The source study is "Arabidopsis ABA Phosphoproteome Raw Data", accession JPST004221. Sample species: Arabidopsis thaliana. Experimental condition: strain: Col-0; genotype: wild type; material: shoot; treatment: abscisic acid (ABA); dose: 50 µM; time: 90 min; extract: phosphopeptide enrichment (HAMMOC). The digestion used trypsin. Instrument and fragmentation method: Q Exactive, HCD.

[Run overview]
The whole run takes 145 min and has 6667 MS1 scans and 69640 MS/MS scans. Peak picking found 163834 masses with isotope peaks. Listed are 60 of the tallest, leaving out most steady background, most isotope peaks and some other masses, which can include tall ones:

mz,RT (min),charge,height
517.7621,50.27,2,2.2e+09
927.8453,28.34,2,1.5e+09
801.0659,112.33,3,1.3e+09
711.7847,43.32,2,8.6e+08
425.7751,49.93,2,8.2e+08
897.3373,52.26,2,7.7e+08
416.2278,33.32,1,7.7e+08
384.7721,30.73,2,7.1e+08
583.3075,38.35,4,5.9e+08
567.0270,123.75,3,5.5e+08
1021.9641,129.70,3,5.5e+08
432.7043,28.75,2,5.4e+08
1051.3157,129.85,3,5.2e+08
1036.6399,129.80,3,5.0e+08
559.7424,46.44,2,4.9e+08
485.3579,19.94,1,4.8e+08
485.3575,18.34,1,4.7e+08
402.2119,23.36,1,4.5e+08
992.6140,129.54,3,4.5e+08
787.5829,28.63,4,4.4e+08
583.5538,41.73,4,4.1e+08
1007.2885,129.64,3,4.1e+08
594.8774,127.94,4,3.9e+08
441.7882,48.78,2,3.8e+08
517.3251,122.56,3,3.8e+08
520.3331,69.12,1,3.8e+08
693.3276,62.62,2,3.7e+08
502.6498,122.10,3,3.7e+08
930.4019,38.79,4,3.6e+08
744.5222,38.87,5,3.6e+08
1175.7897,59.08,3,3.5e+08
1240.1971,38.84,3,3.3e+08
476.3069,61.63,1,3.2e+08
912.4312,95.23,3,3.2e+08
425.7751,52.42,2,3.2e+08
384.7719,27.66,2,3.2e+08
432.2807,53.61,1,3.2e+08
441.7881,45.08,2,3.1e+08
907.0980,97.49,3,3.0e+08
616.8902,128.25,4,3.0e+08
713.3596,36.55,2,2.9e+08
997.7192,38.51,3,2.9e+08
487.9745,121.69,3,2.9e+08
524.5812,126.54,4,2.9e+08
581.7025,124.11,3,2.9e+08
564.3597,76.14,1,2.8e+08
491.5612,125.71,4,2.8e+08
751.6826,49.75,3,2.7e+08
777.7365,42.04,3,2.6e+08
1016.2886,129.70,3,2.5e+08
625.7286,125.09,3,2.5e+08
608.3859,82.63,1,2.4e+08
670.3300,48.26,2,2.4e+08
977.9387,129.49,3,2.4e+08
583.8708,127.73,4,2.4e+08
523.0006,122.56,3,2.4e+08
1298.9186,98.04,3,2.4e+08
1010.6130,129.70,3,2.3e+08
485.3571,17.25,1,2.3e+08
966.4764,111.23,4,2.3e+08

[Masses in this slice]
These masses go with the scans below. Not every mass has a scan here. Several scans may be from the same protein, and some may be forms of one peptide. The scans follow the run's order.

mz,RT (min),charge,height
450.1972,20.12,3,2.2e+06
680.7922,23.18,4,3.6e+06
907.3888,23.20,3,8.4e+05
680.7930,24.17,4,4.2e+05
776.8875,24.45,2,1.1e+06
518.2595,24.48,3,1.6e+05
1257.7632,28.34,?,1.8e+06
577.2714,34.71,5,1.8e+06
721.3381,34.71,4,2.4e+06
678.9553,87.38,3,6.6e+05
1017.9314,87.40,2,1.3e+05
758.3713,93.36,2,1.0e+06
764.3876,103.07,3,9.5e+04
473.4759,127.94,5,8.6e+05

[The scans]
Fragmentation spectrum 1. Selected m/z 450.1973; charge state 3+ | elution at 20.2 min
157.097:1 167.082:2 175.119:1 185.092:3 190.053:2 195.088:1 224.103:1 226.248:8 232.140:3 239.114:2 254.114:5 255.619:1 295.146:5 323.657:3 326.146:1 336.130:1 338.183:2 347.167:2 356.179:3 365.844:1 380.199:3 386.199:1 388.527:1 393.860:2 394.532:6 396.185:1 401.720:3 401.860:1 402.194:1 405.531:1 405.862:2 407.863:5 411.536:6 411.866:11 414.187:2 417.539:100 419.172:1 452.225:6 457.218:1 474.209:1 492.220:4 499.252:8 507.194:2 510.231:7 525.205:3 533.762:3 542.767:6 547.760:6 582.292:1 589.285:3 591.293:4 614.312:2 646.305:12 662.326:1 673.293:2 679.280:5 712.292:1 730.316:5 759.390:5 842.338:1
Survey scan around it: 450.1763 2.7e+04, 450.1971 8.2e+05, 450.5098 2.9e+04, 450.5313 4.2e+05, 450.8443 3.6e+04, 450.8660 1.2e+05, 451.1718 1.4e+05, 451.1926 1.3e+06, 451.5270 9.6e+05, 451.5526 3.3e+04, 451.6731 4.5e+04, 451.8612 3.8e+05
Fragment annotation: 175.119 is y1; 338.183 is y2; 452.225 is y3; 589.285 is y4; 295.146 is y4^2+; 646.305 is y5; 323.657 is y5^2+; 759.390 is y6; 380.199 is y6^2+; 499.252 is y8^2+; 542.767 is y9^2+; 591.293 is y10^2+; 394.532 is y10^3+; 533.762 is y9-H2O^2+; 582.292 is y10-H2O^2+; 167.082 is b2-H3PO4; 254.114 is b3-H3PO4; 492.220 is b5-H3PO4; 662.326 is b7-H3PO4; 457.218 is b9-H3PO4^2+; 417.539 is precursor-H3PO4^3+; 157.097 is internal PS-CO; 185.092 is internal PS; 195.088 is internal GH; 239.114 is internal TH; 326.146 is internal STH
Match: S(+79.97)PSTHIGHNYR
Estimated probability: 0.90
Other candidates: SPS(+79.97)THIGHNYR (prob. 0.10)
Localization is not certain.
Source protein: CCHC-type domain-containing protein (AN1_LOCUS14673, A0A654FI58)
Further peaks fit a co-eluting peptide: EHGNSPGYYDGR/3 at m/z 451.19, with 232.140 is y2; 347.167 is y3; 510.231 is y4; 525.205 is b5; 673.293 is y5; 679.280 is b7; 730.316 is y6; 842.338 is b8

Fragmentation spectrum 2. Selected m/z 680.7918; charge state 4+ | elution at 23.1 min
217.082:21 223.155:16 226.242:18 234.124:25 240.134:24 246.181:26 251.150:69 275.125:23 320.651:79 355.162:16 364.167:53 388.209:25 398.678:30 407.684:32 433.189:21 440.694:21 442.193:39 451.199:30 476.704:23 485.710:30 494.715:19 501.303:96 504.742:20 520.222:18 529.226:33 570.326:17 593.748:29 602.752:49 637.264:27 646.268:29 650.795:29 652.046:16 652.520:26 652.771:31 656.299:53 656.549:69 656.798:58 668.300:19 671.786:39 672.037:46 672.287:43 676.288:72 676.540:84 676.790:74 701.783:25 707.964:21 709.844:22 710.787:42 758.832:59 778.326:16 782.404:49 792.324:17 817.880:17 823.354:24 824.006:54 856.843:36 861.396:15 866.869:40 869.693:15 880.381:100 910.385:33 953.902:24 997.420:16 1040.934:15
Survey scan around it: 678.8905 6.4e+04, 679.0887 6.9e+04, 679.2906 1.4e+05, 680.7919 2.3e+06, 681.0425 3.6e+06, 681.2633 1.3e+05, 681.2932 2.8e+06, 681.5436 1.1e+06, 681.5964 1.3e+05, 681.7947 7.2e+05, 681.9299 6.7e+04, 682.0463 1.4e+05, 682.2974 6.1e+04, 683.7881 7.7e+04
Fragment annotation: 246.181 is y2; 501.303 is y5; 668.300 is y6; 880.381 is y8; 440.694 is y8^2+; 504.742 is y9^2+; 650.795 is y11^2+; 758.832 is y13^2+; 823.354 is y14^2+; 866.869 is y15^2+; 910.385 is y16^2+; 953.902 is y17^2+; 997.420 is y18^2+; 1040.934 is y19^2+; 778.326 is y21^3+; 824.006 is y22^3+; 869.693 is y23^3+; 652.520 is y23^4+; 251.150 is b2; 388.209 is b3; 320.651 is b5^2+; 364.167 is b6^2+; 407.684 is b7^2+; 451.199 is b8^2+; 494.715 is b9^2+; 602.752 is b11^2+; 646.268 is b12^2+; 710.787 is b13^2+; 792.324 is b14^2+; 856.843 is b15^2+; 570.326 is y6-H3PO4; 782.404 is y8-H3PO4; 709.844 is y13-H3PO4^2+; 817.880 is y15-H3PO4^2+; 861.396 is y16-H3PO4^2+; 355.162 is b6-H2O^2+; 398.678 is b7-H2O^2+; 442.193 is b8-H2O^2+; 485.710 is b9-H2O^2+; 529.226 is b10-H2O^2+; 593.748 is b11-H2O^2+; 637.264 is b12-H2O^2+; 701.783 is b13-H2O^2+; 223.155 is a2; 656.299 is precursor-H3PO4^4+; 676.288 is precursor-H2O^4+; 676.540 is precursor-NH3^4+; 217.082 is internal SE; 275.125 is internal HH; 652.771 is y23^4+ 13C; 656.549 is precursor-H3PO4^4+ 13C; 656.798 is precursor-H3PO4^4+ 13C2; 676.790 is precursor-NH3^4+ 13C
Match: IHHHDSSSSSESEYEKPDS(+79.97)PSAVK
Estimated probability: 0.98
Source protein: Reticulon-like protein B5 (RTNLB5, O82352)

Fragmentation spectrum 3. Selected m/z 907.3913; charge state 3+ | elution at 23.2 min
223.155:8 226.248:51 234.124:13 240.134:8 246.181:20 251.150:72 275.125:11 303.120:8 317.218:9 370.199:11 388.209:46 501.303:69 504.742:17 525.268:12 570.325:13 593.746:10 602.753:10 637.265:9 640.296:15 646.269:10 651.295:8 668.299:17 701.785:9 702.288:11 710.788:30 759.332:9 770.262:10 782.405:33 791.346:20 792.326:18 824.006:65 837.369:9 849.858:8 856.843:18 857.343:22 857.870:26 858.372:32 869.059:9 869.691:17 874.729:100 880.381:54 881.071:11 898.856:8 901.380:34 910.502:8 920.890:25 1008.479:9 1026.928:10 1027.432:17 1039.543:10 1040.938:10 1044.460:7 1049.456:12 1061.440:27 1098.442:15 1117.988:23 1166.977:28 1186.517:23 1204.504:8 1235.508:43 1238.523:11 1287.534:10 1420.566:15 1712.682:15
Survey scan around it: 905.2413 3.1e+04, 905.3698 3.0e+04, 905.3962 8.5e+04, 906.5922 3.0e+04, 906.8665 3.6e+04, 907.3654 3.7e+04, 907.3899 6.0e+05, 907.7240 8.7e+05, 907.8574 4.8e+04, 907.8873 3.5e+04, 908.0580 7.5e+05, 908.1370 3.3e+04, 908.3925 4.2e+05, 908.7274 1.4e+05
Same neutral mass as scan 2, in a different charge state and at about the same time. Recurring here: scan 2's y2, y5, y6, y8, y9^2+, y19^2+, y22^3+ and y23^3+.
Fragment annotation: 246.181 is y2; 317.218 is y3; 501.303 is y5; 668.299 is y6; 880.381 is y8; 1008.479 is y9; 504.742 is y9^2+; 1040.938 is y19^2+; 1098.442 is y20^2+; 1166.977 is y21^2+; 1235.508 is y22^2+; 824.006 is y22^3+; 869.691 is y23^3+; 251.150 is b2; 388.209 is b3; 525.268 is b4; 640.296 is b5; 1204.504 is b11; 602.753 is b11^2+; 646.269 is b12^2+; 1420.566 is b13; 710.788 is b13^2+; 792.326 is b14^2+; 1712.682 is b15; 856.843 is b15^2+; 920.890 is b16^2+; 1026.928 is b18^2+; 1287.534 is b23^2+; 570.325 is y6-H3PO4; 782.405 is y8-H3PO4; 910.502 is y9-H3PO4; 1039.543 is y10-H3PO4; 857.870 is y15-H2O^2+; 1049.456 is y20-H3PO4^2+; 1117.988 is y21-H3PO4^2+; 1186.517 is y22-H3PO4^2+; 370.199 is b3-H2O; 593.746 is b11-H2O^2+; 637.265 is b12-H2O^2+; 701.785 is b13-H2O^2+; 1061.440 is b19-H3PO4^2+; 223.155 is a2; 874.729 is precursor-H3PO4^3+; 275.125 is internal HH; 702.288 is b13-H2O^2+ 13C; 857.343 is b15^2+ 13C; 858.372 is y15-H2O^2+ 13C; 1027.432 is b18^2+ 13C
Match: IHHHDSSSSSESEYEKPDS(+79.97)PSAVK
Estimated probability: 0.99
Source protein: Reticulon-like protein B5 (RTNLB5, O82352)

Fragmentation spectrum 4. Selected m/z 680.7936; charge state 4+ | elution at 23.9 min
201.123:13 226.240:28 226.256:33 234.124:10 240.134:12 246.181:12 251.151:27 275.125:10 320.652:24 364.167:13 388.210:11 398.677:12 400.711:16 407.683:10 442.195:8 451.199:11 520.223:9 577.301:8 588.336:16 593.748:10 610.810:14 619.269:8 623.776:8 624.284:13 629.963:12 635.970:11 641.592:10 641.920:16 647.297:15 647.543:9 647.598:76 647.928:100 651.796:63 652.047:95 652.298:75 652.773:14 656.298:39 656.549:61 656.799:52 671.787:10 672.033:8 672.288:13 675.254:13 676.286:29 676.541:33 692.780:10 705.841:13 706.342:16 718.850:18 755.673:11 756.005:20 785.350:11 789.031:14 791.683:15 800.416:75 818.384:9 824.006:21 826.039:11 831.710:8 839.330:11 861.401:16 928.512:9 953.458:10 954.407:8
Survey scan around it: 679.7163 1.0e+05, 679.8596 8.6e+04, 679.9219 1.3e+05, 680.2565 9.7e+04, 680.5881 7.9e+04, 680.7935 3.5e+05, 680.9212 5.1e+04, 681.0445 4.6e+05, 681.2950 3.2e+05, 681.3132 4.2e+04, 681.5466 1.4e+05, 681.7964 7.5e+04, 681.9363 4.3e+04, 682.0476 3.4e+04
Fragment annotation: 246.181 is y2; 588.336 is y6; 800.416 is y8; 400.711 is y8^2+; 928.512 is y9; 610.810 is y11^2+; 718.850 is y13^2+; 824.006 is y22^3+; 251.151 is b2; 388.210 is b3; 320.652 is b5^2+; 364.167 is b6^2+; 407.683 is b7^2+; 451.199 is b8^2+; 861.401 is y16-H3PO4^2+; 398.677 is b7-H2O^2+; 442.195 is b8-H2O^2+; 593.748 is b11-H3PO4^2+; 656.298 is precursor-H3PO4^4+; 676.286 is precursor-H2O^4+; 676.541 is precursor-NH3^4+; 656.549 is precursor-H3PO4^4+ 13C; 656.799 is precursor-H3PO4^4+ 13C2
Match: IHHHDSSSS(+79.97)SESEYEKPDSPSAVK
Estimated probability: 0.45
Other candidates: IHHHDSSSSS(+79.97)ESEYEKPDSPSAVK (prob. 0.30); IHHHDSSS(+79.97)SSESEYEKPDSPSAVK (prob. 0.10); IHHHDSS(+79.97)SSSESEYEKPDSPSAVK (prob. 0.10)
Localization is not certain.
Source protein: Reticulon-like protein B5 (RTNLB5, O82352)

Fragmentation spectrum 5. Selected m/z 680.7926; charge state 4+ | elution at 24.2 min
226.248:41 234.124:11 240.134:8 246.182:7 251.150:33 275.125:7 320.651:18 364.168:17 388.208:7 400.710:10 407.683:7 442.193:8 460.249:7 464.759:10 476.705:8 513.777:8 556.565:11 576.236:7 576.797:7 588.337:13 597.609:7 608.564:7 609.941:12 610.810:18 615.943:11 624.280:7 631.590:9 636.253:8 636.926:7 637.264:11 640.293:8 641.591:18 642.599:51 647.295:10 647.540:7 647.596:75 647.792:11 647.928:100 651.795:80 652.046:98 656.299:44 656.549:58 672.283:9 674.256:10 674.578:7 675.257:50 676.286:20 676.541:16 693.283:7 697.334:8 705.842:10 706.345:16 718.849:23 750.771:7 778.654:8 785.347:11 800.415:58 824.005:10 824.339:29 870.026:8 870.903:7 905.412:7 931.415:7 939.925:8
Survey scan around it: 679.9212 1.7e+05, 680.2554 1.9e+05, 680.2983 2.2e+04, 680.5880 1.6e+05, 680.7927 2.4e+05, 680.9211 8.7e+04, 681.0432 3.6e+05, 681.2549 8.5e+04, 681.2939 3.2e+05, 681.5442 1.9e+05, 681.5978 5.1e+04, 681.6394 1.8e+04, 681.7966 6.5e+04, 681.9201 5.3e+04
Fragment annotation: 246.182 is y2; 588.337 is y6; 800.415 is y8; 400.710 is y8^2+; 464.759 is y9^2+; 610.810 is y11^2+; 718.849 is y13^2+; 824.005 is y22^3+; 251.150 is b2; 388.208 is b3; 640.293 is b5; 320.651 is b5^2+; 364.168 is b6^2+; 407.683 is b7^2+; 750.771 is b13^2+; 442.193 is b8-H3PO4^2+; 637.264 is b12-H3PO4^2+; 656.299 is precursor-H3PO4^4+; 676.286 is precursor-H2O^4+; 676.541 is precursor-NH3^4+; 656.549 is precursor-H3PO4^4+ 13C
Match: IHHHDSSS(+79.97)SSESEYEKPDSPSAVK
Estimated probability: 0.40
Other candidates: IHHHDSSSS(+79.97)SESEYEKPDSPSAVK (prob. 0.20); IHHHDSS(+79.97)SSSESEYEKPDSPSAVK (prob. 0.15); IHHHDSSSSS(+79.97)ESEYEKPDSPSAVK (prob. 0.15)
Localization is not certain.
Source protein: Reticulon-like protein B5 (RTNLB5, O82352)

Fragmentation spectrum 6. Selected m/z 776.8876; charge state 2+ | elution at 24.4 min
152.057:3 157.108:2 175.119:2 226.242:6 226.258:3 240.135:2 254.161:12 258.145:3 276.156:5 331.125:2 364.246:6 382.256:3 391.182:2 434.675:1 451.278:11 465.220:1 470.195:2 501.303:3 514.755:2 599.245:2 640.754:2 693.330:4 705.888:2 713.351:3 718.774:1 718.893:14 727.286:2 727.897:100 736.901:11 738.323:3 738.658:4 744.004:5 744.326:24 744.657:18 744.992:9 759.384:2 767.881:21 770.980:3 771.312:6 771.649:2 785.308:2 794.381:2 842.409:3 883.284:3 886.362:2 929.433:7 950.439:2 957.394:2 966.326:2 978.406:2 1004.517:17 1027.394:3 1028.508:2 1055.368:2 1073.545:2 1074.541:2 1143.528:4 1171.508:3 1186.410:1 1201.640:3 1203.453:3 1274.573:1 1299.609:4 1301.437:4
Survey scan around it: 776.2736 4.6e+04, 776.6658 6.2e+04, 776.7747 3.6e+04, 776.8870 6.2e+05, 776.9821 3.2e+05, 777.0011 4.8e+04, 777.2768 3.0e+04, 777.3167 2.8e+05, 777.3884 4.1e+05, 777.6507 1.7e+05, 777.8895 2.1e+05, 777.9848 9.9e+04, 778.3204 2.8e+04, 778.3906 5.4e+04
Fragment annotation: 175.119 is y1; 693.330 is y6; 794.381 is y7; 1004.517 is y9; 1171.508 is y10; 1299.609 is y11; 254.161 is b2; 382.256 is b3; 759.384 is b6; 157.108 is y1-H2O; 1073.545 is y10-H3PO4; 1201.640 is y11-H3PO4; 364.246 is b3-H2O; 451.278 is b4-H3PO4; 727.897 is precursor-H3PO4^2+; 767.881 is precursor-H2O^2+; 1074.541 is y10-H3PO4 13C
Match: RPKS(+79.97)PITPSGYNR
Estimated probability: 0.99
Source protein: CCHC-type domain-containing protein (AN1_LOCUS14673, A0A654FI58)

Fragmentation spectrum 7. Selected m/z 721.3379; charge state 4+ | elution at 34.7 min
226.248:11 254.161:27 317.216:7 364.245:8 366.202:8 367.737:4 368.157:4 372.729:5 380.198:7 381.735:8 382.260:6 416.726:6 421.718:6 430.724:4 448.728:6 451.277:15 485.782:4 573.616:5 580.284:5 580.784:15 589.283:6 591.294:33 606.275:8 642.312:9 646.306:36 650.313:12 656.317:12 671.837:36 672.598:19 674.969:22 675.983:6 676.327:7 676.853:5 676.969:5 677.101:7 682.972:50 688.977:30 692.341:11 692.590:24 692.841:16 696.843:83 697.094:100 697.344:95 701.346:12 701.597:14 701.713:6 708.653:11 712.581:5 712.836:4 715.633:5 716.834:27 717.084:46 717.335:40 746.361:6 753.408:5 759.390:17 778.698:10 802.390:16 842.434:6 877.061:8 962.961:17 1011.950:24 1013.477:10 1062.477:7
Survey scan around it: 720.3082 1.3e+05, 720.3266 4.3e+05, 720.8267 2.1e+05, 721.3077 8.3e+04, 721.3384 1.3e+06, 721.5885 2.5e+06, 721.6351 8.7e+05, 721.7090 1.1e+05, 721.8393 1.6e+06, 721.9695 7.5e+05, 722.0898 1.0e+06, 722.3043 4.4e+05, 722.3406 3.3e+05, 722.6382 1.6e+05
Relative to scan 6, the neutral mass is about 1329.56 Da heavier. Shared peaks include that scan's b2, b3 and b6.
Fragment annotation: 589.283 is y4; 448.728 is y7^2+; 591.294 is y10^2+; 1011.950 is y17^2+; 674.969 is y17^3+; 778.698 is y20^3+; 877.061 is y22^3+; 254.161 is b2; 382.260 is b3; 646.306 is b5; 759.390 is b6; 380.198 is b6^2+; 430.724 is b7^2+; 1062.477 is b18^2+; 708.653 is b18^3+; 962.961 is y17-H3PO4^2+; 364.245 is b3-H2O; 451.277 is b4-H3PO4; 842.434 is b7-H2O; 381.735 is b7-H3PO4^2+; 421.718 is b7-H2O^2+; 802.390 is b14-H3PO4^2+; 1013.477 is b18-H3PO4^2+; 696.843 is precursor-H3PO4^4+; 716.834 is precursor-H2O^4+; 717.084 is precursor-NH3^4+; 697.094 is precursor-H3PO4^4+ 13C; 697.344 is precursor-H3PO4^4+ 13C2; 717.335 is precursor-NH3^4+ 13C
Match: RPKS(+79.97)PITPSGYNRS(+79.97)PSTHIGHNYR
Estimated probability: 0.70
Other candidates: RPKS(+79.97)PITPS(+79.97)GYNRSPSTHIGHNYR (prob. 0.15)
Localization is not certain.
Source protein: CCHC-type domain-containing protein (AN1_LOCUS14673, A0A654FI58)

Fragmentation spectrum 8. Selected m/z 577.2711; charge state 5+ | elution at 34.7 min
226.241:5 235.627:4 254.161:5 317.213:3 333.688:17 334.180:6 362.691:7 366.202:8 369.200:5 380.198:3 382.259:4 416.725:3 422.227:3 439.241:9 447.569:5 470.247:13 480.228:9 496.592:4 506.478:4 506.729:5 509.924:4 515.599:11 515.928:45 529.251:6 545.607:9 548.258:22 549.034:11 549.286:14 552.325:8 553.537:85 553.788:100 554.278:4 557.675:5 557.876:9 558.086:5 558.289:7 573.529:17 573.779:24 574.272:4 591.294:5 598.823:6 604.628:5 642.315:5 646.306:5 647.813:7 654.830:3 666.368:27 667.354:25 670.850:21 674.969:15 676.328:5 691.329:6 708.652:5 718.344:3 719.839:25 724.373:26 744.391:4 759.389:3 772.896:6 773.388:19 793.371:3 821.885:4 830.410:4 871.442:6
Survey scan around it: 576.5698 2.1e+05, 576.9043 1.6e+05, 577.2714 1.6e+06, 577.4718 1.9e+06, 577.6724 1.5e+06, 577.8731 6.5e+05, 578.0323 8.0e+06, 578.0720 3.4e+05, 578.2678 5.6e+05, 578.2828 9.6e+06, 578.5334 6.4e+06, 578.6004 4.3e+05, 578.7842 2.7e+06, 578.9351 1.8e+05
Fragment annotation: 591.294 is y10^2+; 254.161 is b2; 382.259 is b3; 646.306 is b5; 759.389 is b6; 380.198 is b6^2+; 708.652 is b18^3+; 470.247 is b8-H3PO4^2+; 557.675 is precursor-H3PO4^5+; 557.876 is precursor-H3PO4^5+ 13C
Match: RPKS(+79.97)PIT(+79.97)PSGYNRSPSTHIGHNYR
Estimated probability: 0.40
Other candidates: RPKS(+79.97)PITPSGYNRS(+79.97)PSTHIGHNYR (prob. 0.25); RPKS(+79.97)PITPS(+79.97)GYNRSPSTHIGHNYR (prob. 0.05); RPKSPIT(+79.97)PSGYNRS(+79.97)PSTHIGHNYR (prob. 0.05)
Localization is not certain.
Source protein: CCHC-type domain-containing protein (AN1_LOCUS14673, A0A654FI58), if the peptide is right

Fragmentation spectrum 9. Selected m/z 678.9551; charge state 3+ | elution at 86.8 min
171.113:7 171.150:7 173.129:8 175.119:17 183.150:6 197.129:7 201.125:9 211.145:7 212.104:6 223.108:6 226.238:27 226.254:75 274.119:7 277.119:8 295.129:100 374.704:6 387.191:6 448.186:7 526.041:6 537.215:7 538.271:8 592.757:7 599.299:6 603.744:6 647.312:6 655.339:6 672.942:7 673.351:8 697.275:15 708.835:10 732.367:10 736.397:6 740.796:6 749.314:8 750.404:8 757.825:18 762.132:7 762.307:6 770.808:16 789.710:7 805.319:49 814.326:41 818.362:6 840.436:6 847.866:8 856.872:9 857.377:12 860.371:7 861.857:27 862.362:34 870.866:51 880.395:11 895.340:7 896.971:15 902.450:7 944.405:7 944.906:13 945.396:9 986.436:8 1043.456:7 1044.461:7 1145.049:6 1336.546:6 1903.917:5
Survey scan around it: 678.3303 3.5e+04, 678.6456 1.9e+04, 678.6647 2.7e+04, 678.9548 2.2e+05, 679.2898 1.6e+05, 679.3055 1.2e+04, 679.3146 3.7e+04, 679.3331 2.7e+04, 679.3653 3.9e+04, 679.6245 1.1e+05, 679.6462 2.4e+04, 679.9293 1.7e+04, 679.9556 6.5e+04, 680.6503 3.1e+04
Fragment annotation: 295.129 is y2; 945.396 is y8; 387.191 is b3; 697.275 is b12^2+; 770.808 is b13^2+; 814.326 is b14^2+; 870.866 is b15^2+; 944.405 is b16^2+; 277.119 is y2-H2O; 537.215 is b9-NH3^2+; 762.307 is b13-NH3^2+; 805.319 is b14-H2O^2+; 861.857 is b15-H2O^2+; 862.362 is b15-NH3^2+; 672.942 is precursor-H2O^3+; 173.129 is internal SL-CO; 201.125 is internal SL; 944.906 is b16^2+ 13C
Match: KEEKEESDDDMGFSLFE
Estimated probability: 0.99
Source protein: Large ribosomal subunit protein P2y (RPP2B, Q9SLF7) (or a close relative)

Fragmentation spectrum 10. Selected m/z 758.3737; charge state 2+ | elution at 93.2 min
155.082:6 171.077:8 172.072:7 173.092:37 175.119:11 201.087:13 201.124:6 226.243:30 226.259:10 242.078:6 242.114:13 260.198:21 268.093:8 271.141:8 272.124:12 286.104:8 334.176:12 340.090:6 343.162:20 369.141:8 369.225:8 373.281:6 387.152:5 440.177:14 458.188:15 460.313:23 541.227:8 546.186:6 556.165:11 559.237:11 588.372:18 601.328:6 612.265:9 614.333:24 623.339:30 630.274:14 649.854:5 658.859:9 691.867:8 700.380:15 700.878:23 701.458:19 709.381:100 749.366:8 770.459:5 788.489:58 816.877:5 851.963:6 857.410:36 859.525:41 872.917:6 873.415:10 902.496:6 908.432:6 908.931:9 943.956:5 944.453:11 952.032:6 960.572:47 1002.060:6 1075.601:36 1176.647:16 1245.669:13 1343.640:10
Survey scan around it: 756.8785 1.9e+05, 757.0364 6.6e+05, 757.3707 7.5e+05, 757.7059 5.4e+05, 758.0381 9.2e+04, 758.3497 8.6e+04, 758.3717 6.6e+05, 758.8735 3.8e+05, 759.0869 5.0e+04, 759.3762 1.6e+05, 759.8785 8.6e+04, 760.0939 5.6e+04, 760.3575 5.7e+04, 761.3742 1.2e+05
Fragment annotation: 260.198 is y2; 373.281 is y3; 460.313 is y4; 588.372 is y5; 701.458 is y6; 788.489 is y7; 859.525 is y8; 960.572 is y9; 1075.601 is y10; 1176.647 is y11; 1343.640 is y12; 173.092 is b2; 340.090 is b3; 556.165 is b5; 1245.669 is y12-H3PO4; 623.339 is y12-H3PO4^2+; 658.859 is y13-H3PO4^2+; 155.082 is b2-H2O; 242.114 is b3-H3PO4; 343.162 is b4-H3PO4; 458.188 is b5-H3PO4; 559.237 is b6-H3PO4; 630.274 is b7-H3PO4; 709.381 is precursor-H3PO4^2+; 749.366 is precursor-H2O^2+; 201.124 is internal SL
Match: TAS(+79.97)TDTASLQSLLK
Estimated probability: 0.99
Source protein: RNA polymerase II C-terminal domain phosphatase-like 3 (CPL3, Q8LL04)

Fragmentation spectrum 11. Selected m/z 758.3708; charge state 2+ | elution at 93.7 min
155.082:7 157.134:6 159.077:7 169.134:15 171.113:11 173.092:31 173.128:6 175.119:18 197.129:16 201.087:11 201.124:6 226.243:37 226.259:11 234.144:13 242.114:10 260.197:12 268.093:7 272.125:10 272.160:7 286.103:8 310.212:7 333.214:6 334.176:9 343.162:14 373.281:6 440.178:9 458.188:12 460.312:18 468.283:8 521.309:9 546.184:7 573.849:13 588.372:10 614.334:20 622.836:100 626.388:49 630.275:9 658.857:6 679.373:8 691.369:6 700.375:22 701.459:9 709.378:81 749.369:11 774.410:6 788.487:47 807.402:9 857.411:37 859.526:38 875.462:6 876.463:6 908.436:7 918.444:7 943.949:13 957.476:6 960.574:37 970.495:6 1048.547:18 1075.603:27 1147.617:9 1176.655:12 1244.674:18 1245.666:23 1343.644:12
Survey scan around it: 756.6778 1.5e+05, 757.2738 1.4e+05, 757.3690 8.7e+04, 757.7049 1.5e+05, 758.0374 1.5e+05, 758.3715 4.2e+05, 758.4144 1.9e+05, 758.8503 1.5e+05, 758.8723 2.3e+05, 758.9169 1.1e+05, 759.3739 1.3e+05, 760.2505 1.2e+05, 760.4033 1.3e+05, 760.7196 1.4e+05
The same precursor as scan 10. Recurring here: scan 10's y5, y6, y7, y8, y9, y10, y11 and y12.
Fragment annotation: 260.197 is y2; 373.281 is y3; 460.312 is y4; 588.372 is y5; 701.459 is y6; 788.487 is y7; 859.526 is y8; 960.574 is y9; 1075.603 is y10; 1176.655 is y11; 1343.644 is y12; 173.092 is b2; 1245.666 is y12-H3PO4; 658.857 is y13-H3PO4^2+; 155.082 is b2-H2O; 242.114 is b3-H3PO4; 343.162 is b4-H3PO4; 458.188 is b5-H3PO4; 630.275 is b7-H3PO4; 709.378 is precursor-H3PO4^2+; 749.369 is precursor-H2O^2+; 159.077 is internal AS; 173.128 is internal SL-CO; 201.124 is internal SL; 272.160 is internal ASL
Match: TAS(+79.97)TDTASLQSLLK
Estimated probability: 0.98
Source protein: RNA polymerase II C-terminal domain phosphatase-like 3 (CPL3, Q8LL04)

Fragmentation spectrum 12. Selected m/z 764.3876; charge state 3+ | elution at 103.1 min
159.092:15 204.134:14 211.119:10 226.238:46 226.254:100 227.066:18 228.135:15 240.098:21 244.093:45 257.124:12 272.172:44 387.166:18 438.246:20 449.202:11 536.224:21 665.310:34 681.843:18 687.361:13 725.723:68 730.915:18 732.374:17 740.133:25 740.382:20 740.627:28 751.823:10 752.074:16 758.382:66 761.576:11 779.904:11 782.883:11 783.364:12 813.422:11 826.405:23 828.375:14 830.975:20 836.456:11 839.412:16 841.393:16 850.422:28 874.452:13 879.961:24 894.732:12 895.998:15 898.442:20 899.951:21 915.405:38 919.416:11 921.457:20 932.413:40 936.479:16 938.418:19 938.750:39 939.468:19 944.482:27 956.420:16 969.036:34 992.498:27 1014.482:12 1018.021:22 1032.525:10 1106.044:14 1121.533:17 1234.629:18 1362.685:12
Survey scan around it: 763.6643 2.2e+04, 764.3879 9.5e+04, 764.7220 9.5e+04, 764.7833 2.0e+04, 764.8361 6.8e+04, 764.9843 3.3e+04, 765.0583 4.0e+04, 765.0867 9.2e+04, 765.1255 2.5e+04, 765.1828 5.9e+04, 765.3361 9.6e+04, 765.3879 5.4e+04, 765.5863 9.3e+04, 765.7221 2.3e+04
Fragment annotation: 272.172 is y2; 536.224 is y4; 779.904 is y13^2+; 879.961 is y15^2+; 944.482 is y16^2+; 1018.021 is y17^2+; 257.124 is b2; 438.246 is y4-H3PO4; 730.915 is y13-H3PO4^2+; 830.975 is y15-H3PO4^2+; 969.036 is y17-H3PO4^2+; 240.098 is b2-NH3; 387.166 is b3-NH3; 758.382 is precursor-H2O^3+
Match: QQFESIARPTLEIEIPS(+79.97)PR
Estimated probability: 0.90
Source protein: At5g13560 (At5g13560, Q8GY46)

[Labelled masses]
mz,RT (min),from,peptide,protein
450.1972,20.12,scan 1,S(+79.97)PSTHIGHNYR (site uncertain),CCHC-type domain-containing protein (A0A654FI58)
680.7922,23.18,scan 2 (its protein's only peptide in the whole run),IHHHDSSSSSESEYEKPDS(+79.97)PSAVK,RTNLB5 (rests on one peptide)
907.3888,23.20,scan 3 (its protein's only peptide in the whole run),IHHHDSSSSSESEYEKPDS(+79.97)PSAVK,RTNLB5 (rests on one peptide)
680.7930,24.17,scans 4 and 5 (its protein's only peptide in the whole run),IHHHDSSSS(+79.97)SESEYEKPDSPSAVK (site uncertain),RTNLB5 (rests on one peptide)
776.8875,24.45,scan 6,RPKS(+79.97)PITPSGYNR,CCHC-type domain-containing protein (A0A654FI58)
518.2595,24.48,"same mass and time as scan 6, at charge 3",RPKS(+79.97)PITPSGYNR,CCHC-type domain-containing protein (A0A654FI58)
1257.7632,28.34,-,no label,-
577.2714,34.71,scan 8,RPKS(+79.97)PIT(+79.97)PSGYNRSPSTHIGHNYR (only a guess),"CCHC-type domain-containing protein (A0A654FI58), if the peptide is right"
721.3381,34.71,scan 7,RPKS(+79.97)PITPSGYNRS(+79.97)PSTHIGHNYR (site uncertain),CCHC-type domain-containing protein (A0A654FI58)
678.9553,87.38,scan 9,KEEKEESDDDMGFSLFE,RPP2B (or a close relative)
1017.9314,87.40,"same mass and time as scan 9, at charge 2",KEEKEESDDDMGFSLFE,RPP2B (or a close relative)
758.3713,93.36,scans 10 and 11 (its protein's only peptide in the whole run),TAS(+79.97)TDTASLQSLLK,CPL3 (rests on one peptide)
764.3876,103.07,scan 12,QQFESIARPTLEIEIPS(+79.97)PR,At5g13560 (Q8GY46)
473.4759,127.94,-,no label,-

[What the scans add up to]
- Scans 1, 6 and 7: 3 peptides of CCHC-type domain-containing protein (AN1_LOCUS14673, A0A654FI58). These scans cover residues 458-481 of its 553 residues. Scan 8 may belong here too.